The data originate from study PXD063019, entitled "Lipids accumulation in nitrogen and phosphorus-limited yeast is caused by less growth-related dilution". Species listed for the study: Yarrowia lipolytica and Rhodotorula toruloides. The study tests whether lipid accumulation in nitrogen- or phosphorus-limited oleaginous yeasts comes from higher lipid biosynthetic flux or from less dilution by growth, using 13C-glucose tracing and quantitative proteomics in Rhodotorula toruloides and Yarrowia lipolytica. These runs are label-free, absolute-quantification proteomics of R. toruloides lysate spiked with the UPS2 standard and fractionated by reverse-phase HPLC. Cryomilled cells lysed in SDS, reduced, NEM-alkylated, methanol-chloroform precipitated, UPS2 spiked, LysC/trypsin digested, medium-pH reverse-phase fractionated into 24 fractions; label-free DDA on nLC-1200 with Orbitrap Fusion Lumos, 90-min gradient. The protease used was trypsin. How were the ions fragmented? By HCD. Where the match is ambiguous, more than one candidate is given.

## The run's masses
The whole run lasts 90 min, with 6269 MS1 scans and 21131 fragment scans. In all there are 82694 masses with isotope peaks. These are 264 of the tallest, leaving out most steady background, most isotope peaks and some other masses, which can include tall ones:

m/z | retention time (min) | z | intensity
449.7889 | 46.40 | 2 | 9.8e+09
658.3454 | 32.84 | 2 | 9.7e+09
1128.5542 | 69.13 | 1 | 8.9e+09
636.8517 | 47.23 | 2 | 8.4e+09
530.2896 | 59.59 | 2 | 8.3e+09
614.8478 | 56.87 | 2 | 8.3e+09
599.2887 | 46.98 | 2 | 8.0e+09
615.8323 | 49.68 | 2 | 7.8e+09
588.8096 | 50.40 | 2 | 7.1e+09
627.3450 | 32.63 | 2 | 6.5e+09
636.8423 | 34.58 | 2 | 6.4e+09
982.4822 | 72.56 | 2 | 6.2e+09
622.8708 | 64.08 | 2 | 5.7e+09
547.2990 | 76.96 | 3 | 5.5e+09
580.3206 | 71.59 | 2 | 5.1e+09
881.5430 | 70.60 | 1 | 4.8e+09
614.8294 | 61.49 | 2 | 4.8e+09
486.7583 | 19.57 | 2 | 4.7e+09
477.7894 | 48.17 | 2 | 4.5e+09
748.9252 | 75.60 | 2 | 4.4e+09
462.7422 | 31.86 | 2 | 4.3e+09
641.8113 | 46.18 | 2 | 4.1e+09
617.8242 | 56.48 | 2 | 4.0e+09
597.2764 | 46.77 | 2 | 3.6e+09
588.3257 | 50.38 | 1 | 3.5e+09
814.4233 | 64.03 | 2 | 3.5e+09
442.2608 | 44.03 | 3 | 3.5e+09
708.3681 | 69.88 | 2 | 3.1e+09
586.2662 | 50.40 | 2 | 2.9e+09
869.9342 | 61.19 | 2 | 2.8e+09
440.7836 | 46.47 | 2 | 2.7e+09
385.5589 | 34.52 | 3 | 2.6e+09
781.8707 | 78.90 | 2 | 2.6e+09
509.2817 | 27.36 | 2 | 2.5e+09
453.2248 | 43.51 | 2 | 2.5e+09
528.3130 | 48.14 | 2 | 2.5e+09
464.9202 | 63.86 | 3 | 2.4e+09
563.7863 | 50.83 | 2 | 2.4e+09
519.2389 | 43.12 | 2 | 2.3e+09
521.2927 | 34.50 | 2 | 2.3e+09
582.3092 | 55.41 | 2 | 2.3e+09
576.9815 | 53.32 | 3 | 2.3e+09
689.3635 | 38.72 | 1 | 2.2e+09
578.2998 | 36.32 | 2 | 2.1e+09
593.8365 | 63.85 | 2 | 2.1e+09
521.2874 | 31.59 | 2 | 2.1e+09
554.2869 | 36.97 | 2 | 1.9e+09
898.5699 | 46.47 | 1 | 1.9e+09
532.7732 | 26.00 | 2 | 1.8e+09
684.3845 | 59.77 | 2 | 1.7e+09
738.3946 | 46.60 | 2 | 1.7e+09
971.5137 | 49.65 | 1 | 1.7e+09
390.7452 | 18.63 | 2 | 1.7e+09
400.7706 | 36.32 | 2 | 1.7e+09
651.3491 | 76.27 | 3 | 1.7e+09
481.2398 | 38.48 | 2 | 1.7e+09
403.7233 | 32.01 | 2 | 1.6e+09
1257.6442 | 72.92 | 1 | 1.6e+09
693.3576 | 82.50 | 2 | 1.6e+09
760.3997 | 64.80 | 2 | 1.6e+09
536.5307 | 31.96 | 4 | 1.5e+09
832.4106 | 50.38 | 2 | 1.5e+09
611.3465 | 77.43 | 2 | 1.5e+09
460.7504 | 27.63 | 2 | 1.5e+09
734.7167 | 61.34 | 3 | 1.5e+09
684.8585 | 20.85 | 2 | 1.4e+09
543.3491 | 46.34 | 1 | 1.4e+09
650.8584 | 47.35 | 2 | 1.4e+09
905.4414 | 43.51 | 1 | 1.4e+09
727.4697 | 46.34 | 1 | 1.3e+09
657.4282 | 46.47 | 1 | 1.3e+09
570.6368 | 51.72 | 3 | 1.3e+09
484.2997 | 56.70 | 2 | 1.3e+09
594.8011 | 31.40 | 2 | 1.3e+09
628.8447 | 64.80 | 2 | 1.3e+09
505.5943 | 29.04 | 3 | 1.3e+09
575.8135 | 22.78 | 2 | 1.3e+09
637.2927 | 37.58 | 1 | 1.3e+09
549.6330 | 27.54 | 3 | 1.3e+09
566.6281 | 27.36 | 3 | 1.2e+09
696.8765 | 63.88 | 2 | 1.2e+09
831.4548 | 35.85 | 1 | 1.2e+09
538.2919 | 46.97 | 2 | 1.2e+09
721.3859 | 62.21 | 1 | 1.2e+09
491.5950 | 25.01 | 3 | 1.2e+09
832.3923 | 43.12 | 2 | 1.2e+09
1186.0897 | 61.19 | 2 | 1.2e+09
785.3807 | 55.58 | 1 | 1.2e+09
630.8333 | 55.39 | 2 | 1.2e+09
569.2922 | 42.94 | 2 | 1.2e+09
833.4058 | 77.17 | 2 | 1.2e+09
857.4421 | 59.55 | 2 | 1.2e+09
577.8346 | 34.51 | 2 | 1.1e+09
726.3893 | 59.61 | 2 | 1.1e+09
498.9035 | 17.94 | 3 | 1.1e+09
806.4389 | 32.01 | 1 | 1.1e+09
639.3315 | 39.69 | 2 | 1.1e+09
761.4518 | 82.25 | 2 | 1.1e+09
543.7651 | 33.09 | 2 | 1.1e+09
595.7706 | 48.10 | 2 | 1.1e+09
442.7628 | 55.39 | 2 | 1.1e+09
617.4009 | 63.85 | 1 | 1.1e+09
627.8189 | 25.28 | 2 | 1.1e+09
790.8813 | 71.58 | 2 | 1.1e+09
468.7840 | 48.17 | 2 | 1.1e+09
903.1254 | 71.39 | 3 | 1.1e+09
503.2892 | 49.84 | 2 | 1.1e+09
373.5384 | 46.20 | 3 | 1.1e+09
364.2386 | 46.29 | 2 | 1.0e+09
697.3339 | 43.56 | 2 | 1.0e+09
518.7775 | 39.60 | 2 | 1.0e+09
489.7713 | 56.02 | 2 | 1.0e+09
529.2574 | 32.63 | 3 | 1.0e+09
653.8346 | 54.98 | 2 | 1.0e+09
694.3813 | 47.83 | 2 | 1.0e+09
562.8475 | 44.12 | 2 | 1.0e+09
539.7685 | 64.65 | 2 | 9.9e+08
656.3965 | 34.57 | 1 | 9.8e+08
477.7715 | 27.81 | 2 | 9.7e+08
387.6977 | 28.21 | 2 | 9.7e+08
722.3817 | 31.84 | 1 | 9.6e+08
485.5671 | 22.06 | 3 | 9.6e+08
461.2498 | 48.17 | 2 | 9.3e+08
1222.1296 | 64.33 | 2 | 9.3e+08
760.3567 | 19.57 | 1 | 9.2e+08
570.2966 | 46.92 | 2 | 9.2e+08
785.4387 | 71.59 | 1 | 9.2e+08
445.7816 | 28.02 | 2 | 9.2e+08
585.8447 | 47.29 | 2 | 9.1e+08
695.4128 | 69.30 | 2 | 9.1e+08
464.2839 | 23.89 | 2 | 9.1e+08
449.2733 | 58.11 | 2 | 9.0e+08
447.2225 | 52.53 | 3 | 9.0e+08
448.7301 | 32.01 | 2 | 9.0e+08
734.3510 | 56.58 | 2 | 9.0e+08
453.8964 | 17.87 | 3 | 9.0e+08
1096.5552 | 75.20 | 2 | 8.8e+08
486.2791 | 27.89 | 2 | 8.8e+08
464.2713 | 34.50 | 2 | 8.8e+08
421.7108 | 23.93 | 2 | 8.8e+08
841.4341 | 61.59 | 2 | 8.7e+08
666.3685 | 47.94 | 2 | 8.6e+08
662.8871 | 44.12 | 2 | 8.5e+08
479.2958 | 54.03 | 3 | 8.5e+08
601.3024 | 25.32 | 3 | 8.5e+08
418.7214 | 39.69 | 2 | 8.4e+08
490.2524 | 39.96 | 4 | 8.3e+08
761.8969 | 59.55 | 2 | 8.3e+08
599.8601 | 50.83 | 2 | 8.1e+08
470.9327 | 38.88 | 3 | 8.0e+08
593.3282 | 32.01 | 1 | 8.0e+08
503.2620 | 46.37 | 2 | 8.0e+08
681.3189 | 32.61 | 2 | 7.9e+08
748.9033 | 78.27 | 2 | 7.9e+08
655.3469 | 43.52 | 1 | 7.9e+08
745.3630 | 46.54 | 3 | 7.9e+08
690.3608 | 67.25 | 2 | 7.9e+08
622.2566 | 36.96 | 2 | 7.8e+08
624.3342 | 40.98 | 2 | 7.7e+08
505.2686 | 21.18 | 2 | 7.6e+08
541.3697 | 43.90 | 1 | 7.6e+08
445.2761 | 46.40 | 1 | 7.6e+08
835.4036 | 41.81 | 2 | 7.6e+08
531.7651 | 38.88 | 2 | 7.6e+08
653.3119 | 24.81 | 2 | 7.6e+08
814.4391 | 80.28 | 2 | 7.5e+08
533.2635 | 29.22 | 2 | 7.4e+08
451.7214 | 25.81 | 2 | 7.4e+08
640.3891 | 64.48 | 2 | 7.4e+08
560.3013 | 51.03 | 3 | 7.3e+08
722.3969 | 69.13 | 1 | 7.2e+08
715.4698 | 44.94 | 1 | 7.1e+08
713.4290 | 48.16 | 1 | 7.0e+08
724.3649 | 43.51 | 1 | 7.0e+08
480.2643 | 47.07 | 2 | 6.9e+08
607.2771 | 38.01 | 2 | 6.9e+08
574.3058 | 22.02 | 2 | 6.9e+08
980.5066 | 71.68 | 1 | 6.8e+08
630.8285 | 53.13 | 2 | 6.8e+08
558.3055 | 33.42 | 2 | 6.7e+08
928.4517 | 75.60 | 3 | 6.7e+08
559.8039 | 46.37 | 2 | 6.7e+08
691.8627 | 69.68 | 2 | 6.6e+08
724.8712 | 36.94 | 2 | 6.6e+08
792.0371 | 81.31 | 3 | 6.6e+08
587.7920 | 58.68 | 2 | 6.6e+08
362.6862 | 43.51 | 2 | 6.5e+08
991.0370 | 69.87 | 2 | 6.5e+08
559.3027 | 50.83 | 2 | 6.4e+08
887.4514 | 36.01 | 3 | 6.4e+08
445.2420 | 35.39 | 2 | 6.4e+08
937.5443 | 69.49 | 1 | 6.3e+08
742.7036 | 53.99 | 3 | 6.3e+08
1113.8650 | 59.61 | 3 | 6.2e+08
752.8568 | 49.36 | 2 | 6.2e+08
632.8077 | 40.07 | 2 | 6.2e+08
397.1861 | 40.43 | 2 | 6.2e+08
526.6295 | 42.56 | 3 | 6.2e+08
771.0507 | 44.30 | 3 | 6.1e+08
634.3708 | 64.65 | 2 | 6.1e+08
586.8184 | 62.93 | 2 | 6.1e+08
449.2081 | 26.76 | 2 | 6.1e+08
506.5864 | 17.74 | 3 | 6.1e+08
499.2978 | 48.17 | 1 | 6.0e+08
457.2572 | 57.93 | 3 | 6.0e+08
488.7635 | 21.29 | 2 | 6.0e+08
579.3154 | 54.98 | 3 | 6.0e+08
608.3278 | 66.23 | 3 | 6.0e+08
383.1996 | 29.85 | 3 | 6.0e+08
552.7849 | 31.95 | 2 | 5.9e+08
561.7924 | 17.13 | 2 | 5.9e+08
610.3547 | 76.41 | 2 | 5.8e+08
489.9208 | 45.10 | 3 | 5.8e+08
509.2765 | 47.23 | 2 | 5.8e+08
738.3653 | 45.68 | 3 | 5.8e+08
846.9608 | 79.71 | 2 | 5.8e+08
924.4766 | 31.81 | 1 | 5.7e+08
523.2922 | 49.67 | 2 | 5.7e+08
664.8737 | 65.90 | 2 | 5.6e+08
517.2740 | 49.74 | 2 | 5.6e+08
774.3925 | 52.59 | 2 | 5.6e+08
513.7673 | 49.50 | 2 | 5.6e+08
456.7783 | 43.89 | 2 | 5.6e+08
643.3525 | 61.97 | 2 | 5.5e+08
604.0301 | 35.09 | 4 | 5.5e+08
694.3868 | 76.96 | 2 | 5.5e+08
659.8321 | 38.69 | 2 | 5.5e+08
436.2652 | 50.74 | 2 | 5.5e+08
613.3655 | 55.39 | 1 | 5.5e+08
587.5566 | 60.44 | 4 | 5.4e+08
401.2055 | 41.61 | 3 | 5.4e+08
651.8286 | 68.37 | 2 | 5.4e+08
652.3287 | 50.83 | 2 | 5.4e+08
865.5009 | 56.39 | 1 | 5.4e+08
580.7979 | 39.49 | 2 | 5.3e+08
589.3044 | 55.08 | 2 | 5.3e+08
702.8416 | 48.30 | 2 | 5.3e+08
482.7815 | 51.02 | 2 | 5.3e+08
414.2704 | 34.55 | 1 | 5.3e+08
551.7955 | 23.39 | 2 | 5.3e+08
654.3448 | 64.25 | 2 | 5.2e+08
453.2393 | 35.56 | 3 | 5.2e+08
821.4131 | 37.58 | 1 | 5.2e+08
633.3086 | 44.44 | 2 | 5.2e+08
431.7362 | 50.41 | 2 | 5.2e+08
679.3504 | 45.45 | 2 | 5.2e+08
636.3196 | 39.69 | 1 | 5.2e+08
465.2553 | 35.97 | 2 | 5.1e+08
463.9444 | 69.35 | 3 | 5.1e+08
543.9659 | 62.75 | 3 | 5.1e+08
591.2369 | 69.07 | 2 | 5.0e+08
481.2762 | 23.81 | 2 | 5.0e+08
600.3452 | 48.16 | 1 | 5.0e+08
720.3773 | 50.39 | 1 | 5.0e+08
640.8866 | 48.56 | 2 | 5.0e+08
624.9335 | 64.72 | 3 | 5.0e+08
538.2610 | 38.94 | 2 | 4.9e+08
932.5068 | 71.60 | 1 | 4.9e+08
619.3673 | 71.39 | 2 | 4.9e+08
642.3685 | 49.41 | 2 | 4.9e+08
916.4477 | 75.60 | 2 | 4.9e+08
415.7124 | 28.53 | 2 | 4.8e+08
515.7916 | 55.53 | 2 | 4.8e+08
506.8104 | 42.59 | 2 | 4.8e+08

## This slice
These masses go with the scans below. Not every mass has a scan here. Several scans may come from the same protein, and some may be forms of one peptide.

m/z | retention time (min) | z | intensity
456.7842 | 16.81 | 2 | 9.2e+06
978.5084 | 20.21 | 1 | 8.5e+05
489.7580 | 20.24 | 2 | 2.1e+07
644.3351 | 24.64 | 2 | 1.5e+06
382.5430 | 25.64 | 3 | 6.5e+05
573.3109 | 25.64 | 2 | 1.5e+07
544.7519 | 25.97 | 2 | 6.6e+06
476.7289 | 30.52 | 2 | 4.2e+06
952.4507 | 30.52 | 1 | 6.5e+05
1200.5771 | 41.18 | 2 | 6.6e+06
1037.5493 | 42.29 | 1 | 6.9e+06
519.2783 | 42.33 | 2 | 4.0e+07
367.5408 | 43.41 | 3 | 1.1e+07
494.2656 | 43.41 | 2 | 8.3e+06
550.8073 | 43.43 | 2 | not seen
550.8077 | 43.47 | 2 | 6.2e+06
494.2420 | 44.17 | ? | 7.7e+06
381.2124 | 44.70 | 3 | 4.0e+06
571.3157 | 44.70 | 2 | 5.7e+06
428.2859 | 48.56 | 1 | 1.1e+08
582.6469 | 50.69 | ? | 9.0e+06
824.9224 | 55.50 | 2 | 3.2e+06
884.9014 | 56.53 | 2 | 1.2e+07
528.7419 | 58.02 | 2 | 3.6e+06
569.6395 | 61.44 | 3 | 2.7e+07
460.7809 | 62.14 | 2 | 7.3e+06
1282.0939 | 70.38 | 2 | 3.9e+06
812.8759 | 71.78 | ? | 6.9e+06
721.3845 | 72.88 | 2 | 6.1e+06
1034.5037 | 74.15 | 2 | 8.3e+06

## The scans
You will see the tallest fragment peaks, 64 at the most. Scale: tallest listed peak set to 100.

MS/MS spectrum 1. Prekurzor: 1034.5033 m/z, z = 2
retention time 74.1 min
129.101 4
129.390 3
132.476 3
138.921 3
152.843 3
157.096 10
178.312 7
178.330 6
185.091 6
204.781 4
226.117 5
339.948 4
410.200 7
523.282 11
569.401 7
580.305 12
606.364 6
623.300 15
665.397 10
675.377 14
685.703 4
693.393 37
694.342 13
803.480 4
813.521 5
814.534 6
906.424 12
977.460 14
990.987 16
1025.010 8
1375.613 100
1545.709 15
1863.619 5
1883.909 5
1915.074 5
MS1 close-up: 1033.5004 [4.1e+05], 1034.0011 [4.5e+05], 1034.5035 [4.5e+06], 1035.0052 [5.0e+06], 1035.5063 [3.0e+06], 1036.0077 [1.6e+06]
Ions assigned: [(623.300, "y5+"), (694.342, "y6+"), (906.424, "y8+"), (977.460, "y9+"), (1375.613, "y12+"), (1545.709, "y14+"), (1883.909, "y17+"), (990.987, "y18++"), (185.091, "b2+"), (410.200, "b4+"), (523.282, "b5+"), (580.305, "b6+"), (693.393, "b7+"), (129.101, "y1-H2O+"), (675.377, "b7-H2O+"), (157.096, "a2+"), (665.397, "a7+"), (226.117, "internal PQ")]
Call: SPPQLGIPWDAPDAPEYSK
ID confidence: 0.99

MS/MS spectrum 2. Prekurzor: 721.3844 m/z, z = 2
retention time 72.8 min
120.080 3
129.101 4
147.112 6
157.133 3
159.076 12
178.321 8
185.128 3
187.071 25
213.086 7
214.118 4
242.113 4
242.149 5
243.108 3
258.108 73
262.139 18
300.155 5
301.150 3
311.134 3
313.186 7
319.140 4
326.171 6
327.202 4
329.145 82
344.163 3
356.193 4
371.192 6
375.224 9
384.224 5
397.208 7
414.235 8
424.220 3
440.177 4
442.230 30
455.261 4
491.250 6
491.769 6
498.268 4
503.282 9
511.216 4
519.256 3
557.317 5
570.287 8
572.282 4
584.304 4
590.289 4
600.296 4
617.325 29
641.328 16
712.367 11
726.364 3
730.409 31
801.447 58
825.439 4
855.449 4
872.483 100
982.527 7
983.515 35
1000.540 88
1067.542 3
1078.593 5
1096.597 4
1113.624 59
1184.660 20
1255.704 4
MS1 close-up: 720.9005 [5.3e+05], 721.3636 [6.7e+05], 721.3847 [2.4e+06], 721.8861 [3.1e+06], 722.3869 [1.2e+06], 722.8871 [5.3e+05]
Ions assigned: [(147.112, "y1+"), (262.139, "y2+"), (375.224, "y3+"), (503.282, "y4+"), (617.325, "y5+"), (730.409, "y6+"), (801.447, "y7+"), (872.483, "y8+"), (1000.540, "y9+"), (1113.624, "y10+"), (557.317, "y10++"), (1184.660, "y11+"), (1255.704, "y12+"), (187.071, "b2+"), (258.108, "b3+"), (329.145, "b4+"), (442.230, "b5+"), (570.287, "b6+"), (641.328, "b7+"), (712.367, "b8+"), (825.439, "b9+"), (1067.542, "b11+"), (129.101, "y1-H2O+"), (600.296, "y5-NH3+"), (855.449, "y8-NH3+"), (982.527, "y9-H2O+"), (983.515, "y9-NH3+"), (491.769, "y9-H2O++"), (1096.597, "y10-NH3+"), (311.134, "b4-H2O+"), (424.220, "b5-H2O+"), (159.076, "a2+"), (301.150, "a4+"), (414.235, "a5+"), (157.133, "internal AL-CO"), (185.128, "internal AL"), (214.118, "internal AAA"), (242.149, "internal LQ"), (243.108, "internal NQ"), (313.186, "internal ALQ"), (327.202, "internal AAAL"), (356.193, "internal LNQ"), (384.224, "internal AALQ")]
Call: DAAALQAALNQIDK
ID confidence: 0.99

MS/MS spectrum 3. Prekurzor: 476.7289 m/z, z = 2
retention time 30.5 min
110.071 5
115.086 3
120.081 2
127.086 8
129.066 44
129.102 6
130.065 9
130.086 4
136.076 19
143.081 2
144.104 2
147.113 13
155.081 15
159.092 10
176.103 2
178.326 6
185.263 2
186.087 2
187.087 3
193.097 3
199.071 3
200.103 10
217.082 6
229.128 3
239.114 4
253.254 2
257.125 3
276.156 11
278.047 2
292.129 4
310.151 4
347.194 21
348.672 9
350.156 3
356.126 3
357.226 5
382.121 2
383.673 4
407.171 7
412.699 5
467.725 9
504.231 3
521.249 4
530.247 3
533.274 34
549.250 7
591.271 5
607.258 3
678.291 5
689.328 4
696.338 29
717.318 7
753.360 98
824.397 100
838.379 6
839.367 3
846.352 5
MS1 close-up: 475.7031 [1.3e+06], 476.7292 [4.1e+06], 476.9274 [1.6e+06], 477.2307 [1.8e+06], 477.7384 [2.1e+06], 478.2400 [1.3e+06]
Ions assigned: [(147.113, "y1+"), (276.156, "y2+"), (347.194, "y3+"), (533.274, "y4+"), (696.338, "y5+"), (348.672, "y5++"), (753.360, "y6+"), (824.397, "y7+"), (412.699, "y7++"), (129.066, "b2+"), (200.103, "b3+"), (257.125, "b4+"), (129.102, "y1-H2O+"), (130.086, "y1-NH3+"), (239.114, "b4-H2O+"), (229.128, "a4+"), (467.725, "precursor-H2O++"), (115.086, "internal AA-CO"), (143.081, "internal AA"), (292.129, "internal AGY"), (407.171, "internal GYW"), (136.076, "immonium Y"), (159.092, "immonium W")]
Call: GAAGYWAEK
ID confidence: 0.99

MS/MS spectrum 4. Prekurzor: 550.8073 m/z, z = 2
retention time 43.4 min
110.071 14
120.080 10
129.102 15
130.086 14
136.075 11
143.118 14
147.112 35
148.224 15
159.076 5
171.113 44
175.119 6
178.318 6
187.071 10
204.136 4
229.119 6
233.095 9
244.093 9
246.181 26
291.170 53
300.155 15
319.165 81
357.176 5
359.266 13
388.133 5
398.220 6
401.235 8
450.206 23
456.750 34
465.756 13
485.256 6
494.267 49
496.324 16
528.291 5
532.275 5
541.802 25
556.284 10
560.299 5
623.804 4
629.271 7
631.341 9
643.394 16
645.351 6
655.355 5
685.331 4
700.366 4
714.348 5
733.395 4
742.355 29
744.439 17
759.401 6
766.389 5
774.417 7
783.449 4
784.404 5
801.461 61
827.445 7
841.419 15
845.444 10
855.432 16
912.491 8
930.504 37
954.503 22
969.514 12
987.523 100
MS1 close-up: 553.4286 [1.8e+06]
Ions assigned: [(147.112, "y1+"), (246.181, "y2+"), (359.266, "y3+"), (496.324, "y4+"), (643.394, "y5+"), (744.439, "y6+"), (801.461, "y7+"), (401.235, "y7++"), (930.504, "y8+"), (465.756, "y8++"), (987.523, "y9+"), (494.267, "y9++"), (171.113, "b2+"), (300.155, "b3+"), (357.176, "b4+"), (742.355, "b7+"), (855.432, "b8+"), (954.503, "b9+"), (129.102, "y1-H2O+"), (130.086, "y1-NH3+"), (783.449, "y7-H2O+"), (912.491, "y8-H2O+"), (456.750, "y8-H2O++"), (969.514, "y9-H2O+"), (485.256, "y9-H2O++"), (143.118, "a2+"), (827.445, "a8+"), (541.802, "precursor-H2O++"), (159.076, "internal GT"), (187.071, "internal GE"), (244.093, "internal GEG"), (398.220, "internal FHI"), (110.071, "immonium H"), (120.080, "immonium F")]
Call: LGEGTFHIVK
ID confidence: 0.99

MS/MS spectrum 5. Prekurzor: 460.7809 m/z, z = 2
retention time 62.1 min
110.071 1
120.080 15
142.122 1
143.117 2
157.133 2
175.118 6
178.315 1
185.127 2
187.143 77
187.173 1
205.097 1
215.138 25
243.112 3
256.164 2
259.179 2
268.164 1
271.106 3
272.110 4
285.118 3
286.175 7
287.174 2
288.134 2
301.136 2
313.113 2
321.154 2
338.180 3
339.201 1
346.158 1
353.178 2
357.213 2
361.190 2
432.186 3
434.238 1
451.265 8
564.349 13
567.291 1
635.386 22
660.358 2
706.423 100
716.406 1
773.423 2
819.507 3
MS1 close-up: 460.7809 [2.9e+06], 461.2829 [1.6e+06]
Ions assigned: [(175.118, "y1+"), (338.180, "y2+"), (451.265, "y3+"), (564.349, "y4+"), (635.386, "y5+"), (706.423, "y6+"), (819.507, "y7+"), (215.138, "b2+"), (286.175, "b3+"), (357.213, "b4+"), (321.154, "y2-NH3+"), (434.238, "y3-NH3+"), (268.164, "b3-H2O+"), (339.201, "b4-H2O+"), (187.143, "a2+"), (157.133, "internal LA-CO"), (185.127, "internal LA"), (256.164, "internal LAA")]
Call: TLAALLYR
ID confidence: 0.99

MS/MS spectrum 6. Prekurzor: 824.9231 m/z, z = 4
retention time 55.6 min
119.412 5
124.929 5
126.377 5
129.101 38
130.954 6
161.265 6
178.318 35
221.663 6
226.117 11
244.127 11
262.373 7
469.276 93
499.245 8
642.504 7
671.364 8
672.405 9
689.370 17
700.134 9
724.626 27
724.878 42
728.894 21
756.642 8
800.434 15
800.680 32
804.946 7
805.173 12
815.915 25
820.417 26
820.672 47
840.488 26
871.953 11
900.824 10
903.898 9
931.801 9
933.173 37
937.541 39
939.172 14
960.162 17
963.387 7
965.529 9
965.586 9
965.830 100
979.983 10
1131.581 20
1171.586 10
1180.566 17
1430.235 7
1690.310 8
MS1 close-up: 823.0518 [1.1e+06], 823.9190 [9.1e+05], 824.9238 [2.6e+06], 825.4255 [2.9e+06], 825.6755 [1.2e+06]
Ions assigned: nothing assigned
Call: no reliable match

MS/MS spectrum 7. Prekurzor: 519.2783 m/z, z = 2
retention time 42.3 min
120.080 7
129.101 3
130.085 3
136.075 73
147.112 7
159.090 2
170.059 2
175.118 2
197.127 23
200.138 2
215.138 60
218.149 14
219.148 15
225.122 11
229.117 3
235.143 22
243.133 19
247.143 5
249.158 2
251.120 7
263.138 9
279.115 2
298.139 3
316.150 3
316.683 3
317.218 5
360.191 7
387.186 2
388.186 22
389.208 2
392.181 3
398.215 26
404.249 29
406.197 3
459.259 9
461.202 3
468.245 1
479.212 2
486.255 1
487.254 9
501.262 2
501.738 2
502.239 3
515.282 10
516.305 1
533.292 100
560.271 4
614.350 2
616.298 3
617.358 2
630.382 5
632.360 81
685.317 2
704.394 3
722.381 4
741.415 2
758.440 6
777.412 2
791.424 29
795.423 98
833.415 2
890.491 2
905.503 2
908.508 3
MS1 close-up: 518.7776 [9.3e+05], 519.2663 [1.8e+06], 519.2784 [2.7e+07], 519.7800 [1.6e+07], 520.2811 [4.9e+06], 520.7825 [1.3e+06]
Ions assigned: [(147.112, "y1+"), (218.149, "y2+"), (317.218, "y3+"), (404.249, "y4+"), (533.292, "y5+"), (632.360, "y6+"), (316.683, "y6++"), (795.423, "y7+"), (398.215, "y7++"), (908.508, "y8+"), (243.133, "b2+"), (406.197, "b3+"), (129.101, "y1-H2O+"), (130.085, "y1-NH3+"), (200.138, "y2-H2O+"), (515.282, "y5-H2O+"), (614.350, "y6-H2O+"), (777.412, "y7-H2O+"), (389.208, "y7-H2O++"), (890.491, "y8-H2O+"), (225.122, "b2-H2O+"), (388.186, "b3-H2O+"), (487.254, "b4-H2O+"), (616.298, "b5-H2O+"), (215.138, "a2+"), (229.117, "internal VE"), (235.143, "internal YV-CO"), (263.138, "internal YV"), (298.139, "internal VES-H2O"), (316.150, "internal VES"), (387.186, "internal ESVA"), (392.181, "internal YVE"), (479.212, "internal YVES"), (136.075, "immonium Y")]
Call: ELYVESVAK
ID confidence: 0.99

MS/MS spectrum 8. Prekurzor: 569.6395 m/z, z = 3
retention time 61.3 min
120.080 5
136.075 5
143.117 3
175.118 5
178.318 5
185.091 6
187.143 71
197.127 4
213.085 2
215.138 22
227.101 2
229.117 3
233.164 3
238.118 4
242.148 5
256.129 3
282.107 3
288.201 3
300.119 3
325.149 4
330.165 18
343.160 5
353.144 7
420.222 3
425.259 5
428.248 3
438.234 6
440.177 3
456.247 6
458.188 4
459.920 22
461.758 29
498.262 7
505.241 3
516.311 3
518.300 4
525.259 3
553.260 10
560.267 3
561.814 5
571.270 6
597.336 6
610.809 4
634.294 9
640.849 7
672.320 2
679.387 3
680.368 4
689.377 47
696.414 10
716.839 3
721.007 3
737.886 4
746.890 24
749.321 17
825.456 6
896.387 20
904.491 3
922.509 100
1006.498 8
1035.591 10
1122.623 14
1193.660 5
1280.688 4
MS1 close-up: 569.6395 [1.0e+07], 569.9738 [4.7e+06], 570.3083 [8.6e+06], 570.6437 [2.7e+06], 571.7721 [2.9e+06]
Ions assigned: [(175.118, "y1+"), (288.201, "y2+"), (425.259, "y3+"), (696.414, "y6+"), (825.456, "y7+"), (922.509, "y8+"), (461.758, "y8++"), (1035.591, "y9+"), (518.300, "y9++"), (1122.623, "y10+"), (561.814, "y10++"), (1193.660, "y11+"), (597.336, "y11++"), (1280.688, "y12+"), (640.849, "y12++"), (689.377, "y13++"), (459.920, "y13+++"), (746.890, "y14++"), (498.262, "y14+++"), (215.138, "b2+"), (330.165, "b3+"), (672.320, "b7+"), (679.387, "y6-NH3+"), (904.491, "y8-H2O+"), (680.368, "y13-H2O++"), (737.886, "y14-H2O++"), (197.127, "b2-H2O+"), (187.143, "a2+"), (185.091, "internal PS"), (213.085, "internal DP"), (227.101, "internal PE"), (229.117, "internal LD"), (238.118, "internal PSA-H2O"), (256.129, "internal PSA"), (282.107, "internal DPS-H2O"), (300.119, "internal DPS"), (343.160, "internal PSAS"), (456.247, "internal PSASL")]
Call: TLDPSASLPEGTLHLR
ID confidence: 0.99

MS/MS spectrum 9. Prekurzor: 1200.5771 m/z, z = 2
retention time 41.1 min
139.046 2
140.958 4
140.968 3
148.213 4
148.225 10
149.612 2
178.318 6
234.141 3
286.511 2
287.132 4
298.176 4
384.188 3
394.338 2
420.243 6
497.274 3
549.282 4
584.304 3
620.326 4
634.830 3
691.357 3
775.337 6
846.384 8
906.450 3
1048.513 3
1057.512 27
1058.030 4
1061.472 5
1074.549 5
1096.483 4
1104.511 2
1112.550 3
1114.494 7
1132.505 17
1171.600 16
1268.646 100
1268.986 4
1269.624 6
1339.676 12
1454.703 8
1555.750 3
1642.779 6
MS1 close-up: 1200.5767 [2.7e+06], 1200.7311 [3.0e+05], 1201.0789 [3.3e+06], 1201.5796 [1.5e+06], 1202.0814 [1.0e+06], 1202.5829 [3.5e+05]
Ions assigned: [(234.141, "y2+"), (420.243, "y4+"), (549.282, "y5+"), (620.326, "y6+"), (691.357, "y7+"), (906.450, "y9+"), (1074.549, "y11+"), (1171.600, "y12+"), (1268.646, "y13+"), (634.830, "y13++"), (1339.676, "y14+"), (1454.703, "y15+"), (1555.750, "y16+"), (1642.779, "y17+"), (1057.512, "y22++"), (287.132, "b3+"), (384.188, "b4+"), (497.274, "b5+"), (584.304, "b6+"), (1061.472, "b11+"), (1132.505, "b12+"), (1048.513, "y22-H2O++"), (1112.550, "y23-H2O++"), (1114.494, "b12-H2O+"), (1104.511, "a12+"), (298.176, "internal PLS")]
Call: SAQPLSSSSTDAPPPANTAAESVSK
ID confidence: 0.99

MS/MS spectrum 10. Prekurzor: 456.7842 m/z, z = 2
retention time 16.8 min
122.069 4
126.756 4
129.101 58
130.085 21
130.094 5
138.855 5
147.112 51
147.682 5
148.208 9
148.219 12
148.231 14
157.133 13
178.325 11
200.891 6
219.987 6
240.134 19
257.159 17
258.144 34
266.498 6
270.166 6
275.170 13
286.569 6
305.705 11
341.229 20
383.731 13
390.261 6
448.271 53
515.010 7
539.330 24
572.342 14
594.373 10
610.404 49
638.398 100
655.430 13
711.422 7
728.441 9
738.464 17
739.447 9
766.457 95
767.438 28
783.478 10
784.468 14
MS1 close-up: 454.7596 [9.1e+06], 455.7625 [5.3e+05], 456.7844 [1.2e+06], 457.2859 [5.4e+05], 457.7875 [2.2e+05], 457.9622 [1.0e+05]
Ions assigned: [(147.112, "y1+"), (275.170, "y2+"), (572.342, "y5+"), (728.441, "y6+"), (341.229, "b3+"), (539.330, "b5+"), (270.166, "b5++"), (638.398, "b6+"), (766.457, "b7+"), (383.731, "b7++"), (129.101, "y1-H2O+"), (130.085, "y1-NH3+"), (257.159, "y2-H2O+"), (258.144, "y2-NH3+"), (157.133, "a2+"), (610.404, "a6+"), (738.464, "a7+"), (448.271, "precursor-NH3++")]
Call: ALRPTVQK
ID confidence: 0.98

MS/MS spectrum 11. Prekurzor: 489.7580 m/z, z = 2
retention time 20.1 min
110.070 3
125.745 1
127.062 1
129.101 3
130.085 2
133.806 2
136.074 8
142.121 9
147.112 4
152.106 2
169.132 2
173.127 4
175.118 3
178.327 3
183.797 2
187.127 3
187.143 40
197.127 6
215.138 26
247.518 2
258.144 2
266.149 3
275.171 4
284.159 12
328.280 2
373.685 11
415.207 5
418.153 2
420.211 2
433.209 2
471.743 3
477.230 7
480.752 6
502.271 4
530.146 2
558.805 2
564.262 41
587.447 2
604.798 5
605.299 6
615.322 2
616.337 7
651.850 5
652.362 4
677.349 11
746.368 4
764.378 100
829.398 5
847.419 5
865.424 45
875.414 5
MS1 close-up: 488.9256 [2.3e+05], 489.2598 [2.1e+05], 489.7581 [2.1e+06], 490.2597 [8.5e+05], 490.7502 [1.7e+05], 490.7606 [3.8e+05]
Ions assigned: [(147.112, "y1+"), (420.211, "y4+"), (477.230, "y5+"), (564.262, "y6+"), (677.349, "y7+"), (764.378, "y8+"), (865.424, "y9+"), (433.209, "y9++"), (215.138, "b2+"), (129.101, "y1-H2O+"), (130.085, "y1-NH3+"), (746.368, "y8-H2O+"), (373.685, "y8-H2O++"), (847.419, "y9-H2O+"), (197.127, "b2-H2O+"), (284.159, "b3-H2O+"), (187.143, "a2+"), (480.752, "precursor-H2O++"), (258.144, "internal ISG")]
Call: ITSISGSADK
ID confidence: 0.99

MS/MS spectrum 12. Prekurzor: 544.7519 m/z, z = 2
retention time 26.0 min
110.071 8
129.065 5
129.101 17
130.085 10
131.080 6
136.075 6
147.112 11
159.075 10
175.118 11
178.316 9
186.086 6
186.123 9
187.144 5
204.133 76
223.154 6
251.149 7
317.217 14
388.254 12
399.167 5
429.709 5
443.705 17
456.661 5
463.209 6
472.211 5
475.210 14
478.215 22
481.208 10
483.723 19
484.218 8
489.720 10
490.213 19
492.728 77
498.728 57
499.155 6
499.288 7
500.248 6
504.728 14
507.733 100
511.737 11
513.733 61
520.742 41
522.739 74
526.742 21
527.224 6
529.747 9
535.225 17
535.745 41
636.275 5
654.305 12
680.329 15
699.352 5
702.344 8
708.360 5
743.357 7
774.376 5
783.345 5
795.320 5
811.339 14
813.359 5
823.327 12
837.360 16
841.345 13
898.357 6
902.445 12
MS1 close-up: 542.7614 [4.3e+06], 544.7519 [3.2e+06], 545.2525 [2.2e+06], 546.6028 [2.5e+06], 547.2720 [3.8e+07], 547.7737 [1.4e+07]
Ions assigned: nothing assigned
Call: not identified

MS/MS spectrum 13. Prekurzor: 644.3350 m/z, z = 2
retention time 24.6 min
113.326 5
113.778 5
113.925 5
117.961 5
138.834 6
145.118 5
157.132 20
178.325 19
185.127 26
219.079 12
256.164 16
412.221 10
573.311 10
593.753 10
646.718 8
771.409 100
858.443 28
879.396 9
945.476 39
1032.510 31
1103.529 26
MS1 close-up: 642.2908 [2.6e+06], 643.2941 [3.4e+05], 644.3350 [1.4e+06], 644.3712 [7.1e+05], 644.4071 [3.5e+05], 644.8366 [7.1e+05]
Ions assigned: [(573.311, "y6+"), (771.409, "y8+"), (858.443, "y9+"), (945.476, "y10+"), (1032.510, "y11+"), (1103.529, "y12+"), (185.127, "b2+"), (256.164, "b3+"), (412.221, "b5-H2O+"), (157.132, "a2+")]
Call: ALASSSPTAAANAR
ID confidence: 0.90

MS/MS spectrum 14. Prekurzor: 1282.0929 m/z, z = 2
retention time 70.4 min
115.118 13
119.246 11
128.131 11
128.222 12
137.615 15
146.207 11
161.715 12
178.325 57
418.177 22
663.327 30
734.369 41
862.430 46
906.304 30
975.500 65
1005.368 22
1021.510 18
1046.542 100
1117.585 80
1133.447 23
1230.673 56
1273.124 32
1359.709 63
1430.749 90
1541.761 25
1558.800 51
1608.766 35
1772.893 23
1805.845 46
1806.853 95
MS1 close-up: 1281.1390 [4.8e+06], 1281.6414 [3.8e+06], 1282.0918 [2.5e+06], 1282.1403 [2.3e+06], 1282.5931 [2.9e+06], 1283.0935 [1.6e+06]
Ions assigned: [(663.327, "y6+"), (734.369, "y7+"), (862.430, "y8+"), (975.500, "y9+"), (1046.542, "y10+"), (1117.585, "y11+"), (1230.673, "y12+"), (1359.709, "y13+"), (1430.749, "y14+"), (1558.800, "y15+"), (1772.893, "y17+"), (418.177, "b4+"), (906.304, "b8+"), (1005.368, "b9+"), (1133.447, "b10+"), (1541.761, "y15-NH3+")]
Call: MSAQDEEDVQAELAALQAEQTGTK
ID confidence: 0.99

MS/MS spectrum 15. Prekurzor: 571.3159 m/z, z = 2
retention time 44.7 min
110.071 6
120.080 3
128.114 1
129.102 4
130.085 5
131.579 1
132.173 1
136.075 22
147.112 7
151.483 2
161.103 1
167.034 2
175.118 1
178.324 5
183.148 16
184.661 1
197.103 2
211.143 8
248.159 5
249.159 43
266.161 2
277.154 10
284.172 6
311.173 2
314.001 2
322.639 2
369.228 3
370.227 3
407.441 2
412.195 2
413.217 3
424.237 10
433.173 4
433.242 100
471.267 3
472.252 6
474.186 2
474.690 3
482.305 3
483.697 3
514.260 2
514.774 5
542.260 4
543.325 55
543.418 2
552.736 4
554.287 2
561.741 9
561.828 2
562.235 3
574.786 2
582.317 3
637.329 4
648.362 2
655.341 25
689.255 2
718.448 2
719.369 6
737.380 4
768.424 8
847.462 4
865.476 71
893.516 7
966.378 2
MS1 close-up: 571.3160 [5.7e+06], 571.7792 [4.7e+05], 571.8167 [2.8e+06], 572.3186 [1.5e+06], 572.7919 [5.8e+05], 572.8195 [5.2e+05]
Ions assigned: [(147.112, "y1+"), (284.172, "y2+"), (413.217, "y3+"), (542.260, "y4+"), (655.341, "y5+"), (768.424, "y6+"), (865.476, "y7+"), (433.242, "y7++"), (514.774, "y8++"), (277.154, "b2+"), (129.102, "y1-H2O+"), (130.085, "y1-NH3+"), (266.161, "y2-H2O+"), (637.329, "y5-H2O+"), (847.462, "y7-H2O+"), (424.237, "y7-H2O++"), (249.159, "a2+"), (183.148, "internal PI-CO"), (211.143, "internal PI"), (582.317, "internal PILEE"), (719.369, "internal PILEEH"), (110.071, "immonium H"), (136.075, "immonium Y")]
Call: LYPILEEHK
ID confidence: 0.99

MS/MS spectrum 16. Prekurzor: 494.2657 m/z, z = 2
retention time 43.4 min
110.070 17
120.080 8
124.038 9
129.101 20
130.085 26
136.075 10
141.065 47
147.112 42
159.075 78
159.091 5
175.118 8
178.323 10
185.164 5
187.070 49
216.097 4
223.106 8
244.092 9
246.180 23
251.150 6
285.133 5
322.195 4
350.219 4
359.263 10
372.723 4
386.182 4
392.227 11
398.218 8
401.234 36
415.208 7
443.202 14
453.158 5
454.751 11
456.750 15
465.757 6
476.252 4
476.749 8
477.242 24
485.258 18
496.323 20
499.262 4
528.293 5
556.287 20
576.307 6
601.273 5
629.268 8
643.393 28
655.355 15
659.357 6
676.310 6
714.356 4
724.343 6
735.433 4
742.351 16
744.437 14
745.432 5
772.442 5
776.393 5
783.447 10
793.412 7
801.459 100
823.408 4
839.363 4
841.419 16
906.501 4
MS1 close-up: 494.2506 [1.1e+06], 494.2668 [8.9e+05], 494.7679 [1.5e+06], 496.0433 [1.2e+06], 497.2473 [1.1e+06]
Relative to scan 4, the neutral mass is about 113.08 Da lighter. The peaks in common include that scan's y2+, y3+, y4+, y5+, y6+, y7+, y7++ and y8++. Moved by the same mass: that scan's b3+ to 187.070 (b2+ here), b4+ to 244.092 (b3+ here), b7+ to 629.268 (b6+ here), b8+ to 742.351 (b7+ here), b9+ to 841.419 (b8+ here).
Ions assigned: [(147.112, "y1+"), (246.180, "y2+"), (359.263, "y3+"), (496.323, "y4+"), (643.393, "y5+"), (322.195, "y5++"), (744.437, "y6+"), (372.723, "y6++"), (801.459, "y7+"), (401.234, "y7++"), (465.757, "y8++"), (187.070, "b2+"), (244.092, "b3+"), (629.268, "b6+"), (742.351, "b7+"), (841.419, "b8+"), (129.101, "y1-H2O+"), (130.085, "y1-NH3+"), (783.447, "y7-H2O+"), (392.227, "y7-H2O++"), (456.750, "y8-H2O++"), (724.343, "b7-H2O+"), (823.408, "b8-H2O+"), (159.075, "a2+"), (216.097, "a3+"), (601.273, "a6+"), (714.356, "a7+"), (485.258, "precursor-H2O++"), (251.150, "internal HI"), (285.133, "internal FH"), (350.219, "internal HIV"), (386.182, "internal TFH"), (398.218, "internal FHI"), (443.202, "internal GTFH"), (499.262, "internal TFHI"), (110.070, "immonium H"), (120.080, "immonium F")]
Call: GEGTFHIVK
ID confidence: 0.99

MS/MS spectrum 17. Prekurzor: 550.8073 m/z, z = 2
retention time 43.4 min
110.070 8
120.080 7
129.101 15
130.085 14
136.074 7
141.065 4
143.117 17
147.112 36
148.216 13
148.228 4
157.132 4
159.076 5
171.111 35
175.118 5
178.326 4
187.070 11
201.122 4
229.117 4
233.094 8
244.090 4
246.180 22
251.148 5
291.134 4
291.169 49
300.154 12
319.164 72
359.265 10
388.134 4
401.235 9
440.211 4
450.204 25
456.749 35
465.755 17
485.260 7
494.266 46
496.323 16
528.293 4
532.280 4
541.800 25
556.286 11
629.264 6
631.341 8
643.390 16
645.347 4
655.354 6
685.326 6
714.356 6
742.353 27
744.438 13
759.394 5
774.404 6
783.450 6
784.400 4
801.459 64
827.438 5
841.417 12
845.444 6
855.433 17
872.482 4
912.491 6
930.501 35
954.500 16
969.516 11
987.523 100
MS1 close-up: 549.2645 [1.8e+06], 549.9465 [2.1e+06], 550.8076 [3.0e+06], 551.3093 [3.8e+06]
Same precursor as scan 4 and at about the same time. The peaks in common include scan 4's y5+, y6+, y7+, y7++, y8+, y8++, y9+ and y9++.
Ions assigned: [(147.112, "y1+"), (246.180, "y2+"), (359.265, "y3+"), (496.323, "y4+"), (643.390, "y5+"), (744.438, "y6+"), (801.459, "y7+"), (401.235, "y7++"), (930.501, "y8+"), (465.755, "y8++"), (987.523, "y9+"), (494.266, "y9++"), (171.111, "b2+"), (300.154, "b3+"), (742.353, "b7+"), (855.433, "b8+"), (954.500, "b9+"), (129.101, "y1-H2O+"), (130.085, "y1-NH3+"), (783.450, "y7-H2O+"), (912.491, "y8-H2O+"), (456.749, "y8-H2O++"), (969.516, "y9-H2O+"), (485.260, "y9-H2O++"), (440.211, "b5-H2O+"), (143.117, "a2+"), (714.356, "a7+"), (827.438, "a8+"), (541.800, "precursor-H2O++"), (141.065, "internal GT-H2O"), (159.076, "internal GT"), (187.070, "internal GE"), (244.090, "internal GEG"), (251.148, "internal HI"), (110.070, "immonium H"), (120.080, "immonium F")]
Call: LGEGTFHIVK
ID confidence: 0.99

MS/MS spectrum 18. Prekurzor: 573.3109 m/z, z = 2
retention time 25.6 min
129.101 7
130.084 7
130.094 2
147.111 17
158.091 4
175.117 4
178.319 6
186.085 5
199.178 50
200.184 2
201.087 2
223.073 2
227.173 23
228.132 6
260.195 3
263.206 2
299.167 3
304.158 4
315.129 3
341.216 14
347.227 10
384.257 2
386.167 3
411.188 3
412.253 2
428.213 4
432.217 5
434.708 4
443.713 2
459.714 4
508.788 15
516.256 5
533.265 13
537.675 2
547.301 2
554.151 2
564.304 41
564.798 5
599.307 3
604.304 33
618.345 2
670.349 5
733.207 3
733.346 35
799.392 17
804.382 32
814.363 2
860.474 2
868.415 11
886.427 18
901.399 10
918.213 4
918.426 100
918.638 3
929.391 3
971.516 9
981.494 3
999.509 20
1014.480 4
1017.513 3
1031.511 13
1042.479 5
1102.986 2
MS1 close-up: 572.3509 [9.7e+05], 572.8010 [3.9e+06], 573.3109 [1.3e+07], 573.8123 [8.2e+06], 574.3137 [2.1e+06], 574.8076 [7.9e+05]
Ions assigned: [(147.111, "y1+"), (260.195, "y2+"), (347.227, "y3+"), (547.301, "y5+"), (618.345, "y6+"), (860.474, "y8+"), (508.788, "y9++"), (599.307, "b5+"), (670.349, "b6+"), (799.392, "b7+"), (886.427, "b8+"), (443.713, "b8++"), (999.509, "b9+"), (129.101, "y1-H2O+"), (130.084, "y1-NH3+"), (868.415, "b8-H2O+"), (434.708, "b8-H2O++"), (981.494, "b9-H2O+"), (971.516, "a9+"), (564.304, "precursor-H2O++"), (564.798, "precursor-NH3++")]
Call: EREIAAESLK
ID confidence: 0.98

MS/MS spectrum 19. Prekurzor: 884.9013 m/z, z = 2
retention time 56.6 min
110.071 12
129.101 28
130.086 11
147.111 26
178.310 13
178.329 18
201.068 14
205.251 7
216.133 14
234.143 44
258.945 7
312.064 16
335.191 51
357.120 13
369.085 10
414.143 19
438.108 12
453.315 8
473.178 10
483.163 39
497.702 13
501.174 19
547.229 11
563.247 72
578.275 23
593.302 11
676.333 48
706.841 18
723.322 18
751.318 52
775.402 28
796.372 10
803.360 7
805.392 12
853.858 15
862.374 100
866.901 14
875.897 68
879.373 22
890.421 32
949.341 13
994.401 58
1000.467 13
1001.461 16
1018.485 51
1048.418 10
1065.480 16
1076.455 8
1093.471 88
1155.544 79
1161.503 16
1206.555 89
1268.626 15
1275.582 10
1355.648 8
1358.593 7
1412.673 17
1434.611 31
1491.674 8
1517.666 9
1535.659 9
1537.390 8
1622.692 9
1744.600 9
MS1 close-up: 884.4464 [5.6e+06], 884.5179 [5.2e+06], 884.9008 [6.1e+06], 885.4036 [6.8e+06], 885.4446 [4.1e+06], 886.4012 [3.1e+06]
Ions assigned: [(147.111, "y1+"), (234.143, "y2+"), (335.191, "y3+"), (563.247, "y4+"), (676.333, "y5+"), (775.402, "y6+"), (890.421, "y7+"), (1018.485, "y8+"), (1155.544, "y9+"), (578.275, "y9++"), (1268.626, "y10+"), (1355.648, "y11+"), (1412.673, "y12+"), (706.841, "y12++"), (357.120, "b2+"), (414.143, "b3+"), (501.174, "b4+"), (751.318, "b6+"), (879.373, "b7+"), (994.401, "b8+"), (497.702, "b8++"), (1093.471, "b9+"), (1206.555, "b10+"), (1434.611, "b11+"), (1535.659, "b12+"), (1622.692, "b13+"), (129.101, "y1-H2O+"), (130.086, "y1-NH3+"), (216.133, "y2-H2O+"), (1000.467, "y8-H2O+"), (1001.461, "y8-NH3+"), (483.163, "b4-H2O+"), (1076.455, "b9-NH3+"), (1517.666, "b12-H2O+"), (201.068, "a1+"), (473.178, "a4+"), (723.322, "a6+"), (1065.480, "a9+"), (875.897, "precursor-H2O++"), (110.071, "immonium H")]
Call: C[+125.0477]QGSLHQDVLC[+125.0477]TSK
ID confidence: 0.99

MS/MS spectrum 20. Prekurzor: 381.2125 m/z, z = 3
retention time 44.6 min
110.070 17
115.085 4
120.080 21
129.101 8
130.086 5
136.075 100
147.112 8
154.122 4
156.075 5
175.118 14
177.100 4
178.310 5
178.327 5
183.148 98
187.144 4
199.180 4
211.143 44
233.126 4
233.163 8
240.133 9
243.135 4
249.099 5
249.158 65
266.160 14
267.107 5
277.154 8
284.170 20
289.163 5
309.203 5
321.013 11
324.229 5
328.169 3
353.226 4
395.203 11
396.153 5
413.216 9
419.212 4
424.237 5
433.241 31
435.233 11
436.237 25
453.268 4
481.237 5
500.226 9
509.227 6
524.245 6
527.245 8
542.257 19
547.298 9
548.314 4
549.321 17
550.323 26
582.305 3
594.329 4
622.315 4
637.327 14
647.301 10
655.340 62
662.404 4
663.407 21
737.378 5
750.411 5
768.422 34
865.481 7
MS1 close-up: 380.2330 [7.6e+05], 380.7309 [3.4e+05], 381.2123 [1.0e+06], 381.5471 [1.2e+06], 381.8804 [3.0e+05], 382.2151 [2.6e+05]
The same neutral mass as scan 15, at another charge and at about the same time. Shared peaks include that scan's y1+, y2+, y3+, y4+, y5+, y6+, y7+ and y7++.
Ions assigned: [(147.112, "y1+"), (284.170, "y2+"), (413.216, "y3+"), (542.257, "y4+"), (655.340, "y5+"), (328.169, "y5++"), (768.422, "y6+"), (865.481, "y7+"), (433.241, "y7++"), (289.163, "y7+++"), (277.154, "b2+"), (129.101, "y1-H2O+"), (130.086, "y1-NH3+"), (266.160, "y2-H2O+"), (395.203, "y3-H2O+"), (524.245, "y4-H2O+"), (637.327, "y5-H2O+"), (750.411, "y6-H2O+"), (424.237, "y7-H2O++"), (249.158, "a2+"), (183.148, "internal PI-CO"), (211.143, "internal PI"), (243.135, "internal LE"), (249.099, "internal EH-H2O"), (267.107, "internal EH"), (324.229, "internal PIL"), (396.153, "internal EEH"), (453.268, "internal PILE"), (110.070, "immonium H"), (136.075, "immonium Y")]
Call: LYPILEEHK
ID confidence: 0.99

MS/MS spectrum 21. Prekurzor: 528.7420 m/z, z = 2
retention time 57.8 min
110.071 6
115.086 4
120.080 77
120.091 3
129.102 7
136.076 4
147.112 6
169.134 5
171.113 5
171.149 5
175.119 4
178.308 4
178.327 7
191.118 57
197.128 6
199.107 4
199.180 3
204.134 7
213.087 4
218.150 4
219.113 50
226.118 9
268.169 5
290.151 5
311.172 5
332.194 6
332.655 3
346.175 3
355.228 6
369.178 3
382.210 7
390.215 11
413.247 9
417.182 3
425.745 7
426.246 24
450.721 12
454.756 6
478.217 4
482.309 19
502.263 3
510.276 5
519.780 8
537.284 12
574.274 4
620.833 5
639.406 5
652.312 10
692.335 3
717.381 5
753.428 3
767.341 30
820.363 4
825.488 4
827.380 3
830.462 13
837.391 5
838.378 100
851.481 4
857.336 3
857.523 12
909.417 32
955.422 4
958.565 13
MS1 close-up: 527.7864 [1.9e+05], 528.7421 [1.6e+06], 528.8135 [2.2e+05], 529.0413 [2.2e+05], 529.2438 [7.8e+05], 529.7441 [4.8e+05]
Ions assigned: [(147.112, "y1+"), (204.134, "y2+"), (390.215, "y3+"), (537.284, "y4+"), (652.312, "y5+"), (767.341, "y6+"), (838.378, "y7+"), (909.417, "y8+"), (219.113, "b2+"), (290.151, "b3+"), (129.102, "y1-H2O+"), (820.363, "y7-H2O+"), (191.118, "a2+"), (120.080, "immonium F")]
Call: FAAN[+0.9840]DFWGK
ID confidence: 0.99

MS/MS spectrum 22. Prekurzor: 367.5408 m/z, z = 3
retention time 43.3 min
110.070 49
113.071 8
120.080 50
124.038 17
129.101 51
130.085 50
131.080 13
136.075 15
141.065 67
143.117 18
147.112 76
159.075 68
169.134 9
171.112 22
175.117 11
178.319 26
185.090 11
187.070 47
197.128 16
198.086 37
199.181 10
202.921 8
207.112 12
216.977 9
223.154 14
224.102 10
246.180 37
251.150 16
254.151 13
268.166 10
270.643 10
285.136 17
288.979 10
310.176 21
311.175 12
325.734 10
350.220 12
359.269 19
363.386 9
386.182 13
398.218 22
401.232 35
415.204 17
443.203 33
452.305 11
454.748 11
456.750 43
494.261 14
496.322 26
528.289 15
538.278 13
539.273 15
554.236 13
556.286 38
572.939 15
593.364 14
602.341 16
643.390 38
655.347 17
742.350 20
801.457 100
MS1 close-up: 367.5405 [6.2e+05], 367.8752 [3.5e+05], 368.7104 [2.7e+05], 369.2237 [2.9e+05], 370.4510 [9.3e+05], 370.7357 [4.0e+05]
The same neutral mass as scan 4, in a different charge state and at about the same time. Shared peaks include scan 4's b7+, y1+, y2+, y4+, y5+, y7+, y7++ and y9++.
Ions assigned: [(147.112, "y1+"), (246.180, "y2+"), (496.322, "y4+"), (643.390, "y5+"), (801.457, "y7+"), (401.232, "y7++"), (494.261, "y9++"), (171.112, "b2+"), (742.350, "b7+"), (129.101, "y1-H2O+"), (130.085, "y1-NH3+"), (456.750, "y8-H2O++"), (143.117, "a2+"), (131.080, "internal GT-CO"), (141.065, "internal GT-H2O"), (159.075, "internal GT"), (187.070, "internal GE"), (223.154, "internal HI-CO"), (251.150, "internal HI"), (386.182, "internal TFH"), (398.218, "internal FHI"), (443.203, "internal GTFH"), (110.070, "immonium H"), (120.080, "immonium F")]
Call: LGEGTFHIVK
ID confidence: 0.99

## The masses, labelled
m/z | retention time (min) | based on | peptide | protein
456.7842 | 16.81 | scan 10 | ALRPTVQK | Proteophosphoglycan ppg4 (A0A0K3CGD1)
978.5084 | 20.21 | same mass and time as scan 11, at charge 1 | ITSISGSADK | BY PROTMAP: gi|342319356|gb|EGU11305.1| polyketide synthase [Rhodotorula glutinis ATCC 204091] (A0A0K3C4A0)
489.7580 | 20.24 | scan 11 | ITSISGSADK | BY PROTMAP: gi|342319356|gb|EGU11305.1| polyketide synthase [Rhodotorula glutinis ATCC 204091] (A0A0K3C4A0)
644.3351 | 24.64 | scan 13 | ALASSSPTAAANAR | Ribosome 60S biogenesis N-terminal-domain containing protein (A0A0K3CKV2)
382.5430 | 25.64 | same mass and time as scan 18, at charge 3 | EREIAAESLK | BY PROTMAP: gi|342319356|gb|EGU11305.1| polyketide synthase [Rhodotorula glutinis ATCC 204091] (A0A0K3C4A0)
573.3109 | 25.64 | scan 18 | EREIAAESLK | BY PROTMAP: gi|342319356|gb|EGU11305.1| polyketide synthase [Rhodotorula glutinis ATCC 204091] (A0A0K3C4A0)
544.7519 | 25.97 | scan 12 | unassigned | -
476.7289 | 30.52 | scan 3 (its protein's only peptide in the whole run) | GAAGYWAEK | Proteophosphoglycan ppg4 (A0A2T0AJI3) (rests on one peptide)
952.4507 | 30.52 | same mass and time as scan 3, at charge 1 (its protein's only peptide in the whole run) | GAAGYWAEK | Proteophosphoglycan ppg4 (A0A2T0AJI3) (rests on one peptide)
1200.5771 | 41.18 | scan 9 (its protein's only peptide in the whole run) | SAQPLSSSSTDAPPPANTAAESVSK | BY PROTMAP: gi|472587152|gb|EMS24651.1| selenoprotein, Rdx type family protein [Rhodosporidium toruloides NP11] gi|647394661|emb|CDR35894.1| RHTO0S01e09626g1_1 [Rhodosporidium toruloides] (A0A0K3CA75) (rests on one peptide)
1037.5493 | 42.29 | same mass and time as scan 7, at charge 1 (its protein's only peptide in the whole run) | ELYVESVAK | Protein-lysine N-methyltransferase EFM4 (A0A0K3C4C4) (rests on one peptide)
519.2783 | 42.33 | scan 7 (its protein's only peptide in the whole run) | ELYVESVAK | Protein-lysine N-methyltransferase EFM4 (A0A0K3C4C4) (rests on one peptide)
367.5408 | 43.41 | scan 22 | LGEGTFHIVK | BY PROTMAP: gi|472584345|gb|EMS21939.1| prenylcysteine oxidase [Rhodosporidium toruloides NP11] gi|647395322|emb|CDR36643.1| RHTO0S02e04918g1_1 [Rhodosporidium toruloides] (A0A0K3CJD9)
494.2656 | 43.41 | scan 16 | GEGTFHIVK | BY PROTMAP: gi|472584345|gb|EMS21939.1| prenylcysteine oxidase [Rhodosporidium toruloides NP11] gi|647395322|emb|CDR36643.1| RHTO0S02e04918g1_1 [Rhodosporidium toruloides] (A0A0K3CJD9)
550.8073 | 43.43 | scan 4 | LGEGTFHIVK | BY PROTMAP: gi|472584345|gb|EMS21939.1| prenylcysteine oxidase [Rhodosporidium toruloides NP11] gi|647395322|emb|CDR36643.1| RHTO0S02e04918g1_1 [Rhodosporidium toruloides] (A0A0K3CJD9)
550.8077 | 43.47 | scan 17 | LGEGTFHIVK | BY PROTMAP: gi|472584345|gb|EMS21939.1| prenylcysteine oxidase [Rhodosporidium toruloides NP11] gi|647395322|emb|CDR36643.1| RHTO0S02e04918g1_1 [Rhodosporidium toruloides] (A0A0K3CJD9)
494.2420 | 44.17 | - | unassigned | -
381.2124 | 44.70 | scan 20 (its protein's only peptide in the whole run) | LYPILEEHK | Replication protein A subunit (A0A0K3CE99) (rests on one peptide)
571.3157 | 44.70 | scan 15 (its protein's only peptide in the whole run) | LYPILEEHK | Replication protein A subunit (A0A0K3CE99) (rests on one peptide)
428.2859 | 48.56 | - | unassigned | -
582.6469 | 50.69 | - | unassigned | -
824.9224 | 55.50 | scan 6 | unassigned | -
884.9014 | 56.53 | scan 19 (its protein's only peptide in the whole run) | C[+125.0477]QGSLHQDVLC[+125.0477]TSK | DNA polymerase (A0A511K7V3) (rests on one peptide)
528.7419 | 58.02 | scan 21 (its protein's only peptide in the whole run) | FAAN[+0.9840]DFWGK | Mitochondrial carrier (A0A2S9ZZB0) (rests on one peptide)
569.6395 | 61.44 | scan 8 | TLDPSASLPEGTLHLR | Proteophosphoglycan ppg4 (A0A0K3CGD1)
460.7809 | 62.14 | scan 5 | TLAALLYR | Ribosome 60S biogenesis N-terminal-domain containing protein (A0A0K3CKV2)
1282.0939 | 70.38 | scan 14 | MSAQDEEDVQAELAALQAEQTGTK | BY PROTMAP: gi|342319356|gb|EGU11305.1| polyketide synthase [Rhodotorula glutinis ATCC 204091] (A0A0K3C4A0)
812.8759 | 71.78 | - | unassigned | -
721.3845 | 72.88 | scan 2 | DAAALQAALNQIDK | Ribosome 60S biogenesis N-terminal-domain containing protein (A0A0K3CKV2)
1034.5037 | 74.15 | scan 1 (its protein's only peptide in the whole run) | SPPQLGIPWDAPDAPEYSK | Putative flavin dependent monooxygenase (A0A0K3CE21) (rests on one peptide)

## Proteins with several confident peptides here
- Scans 2, 5 and 13: 3 peptides of Ribosome 60S biogenesis N-terminal-domain containing protein (FGENESH: predicted gene_10.291, A0A0K3CKV2). These scans cover residues 39-52, 1155-1162 and 1407-1420 of its 1899 residues.
- Scans 4, 16, 17 and 22: 2 peptides of BY PROTMAP: gi|472584345|gb|EMS21939.1| prenylcysteine oxidase [Rhodosporidium toruloides NP11] gi|647395322|emb|CDR36643.1| RHTO0S02e04918g1_1 [Rhodosporidium toruloides] (FGENESH: predicted gene_8.341, A0A0K3CJD9). These scans cover residues 435-444 of its 543 residues.
- Scans 8 and 10: 2 peptides of Proteophosphoglycan ppg4 (FGENESH: predicted gene_6.415, A0A0K3CGD1). These scans cover residues 281-296 and 338-345 of its 411 residues.
- Scans 11, 14 and 18: 3 peptides of BY PROTMAP: gi|342319356|gb|EGU11305.1| polyketide synthase [Rhodotorula glutinis ATCC 204091] (FGENESH: predicted gene_1.270, A0A0K3C4A0). These scans cover residues 40-49, 144-167 and 377-386 of its 471 residues.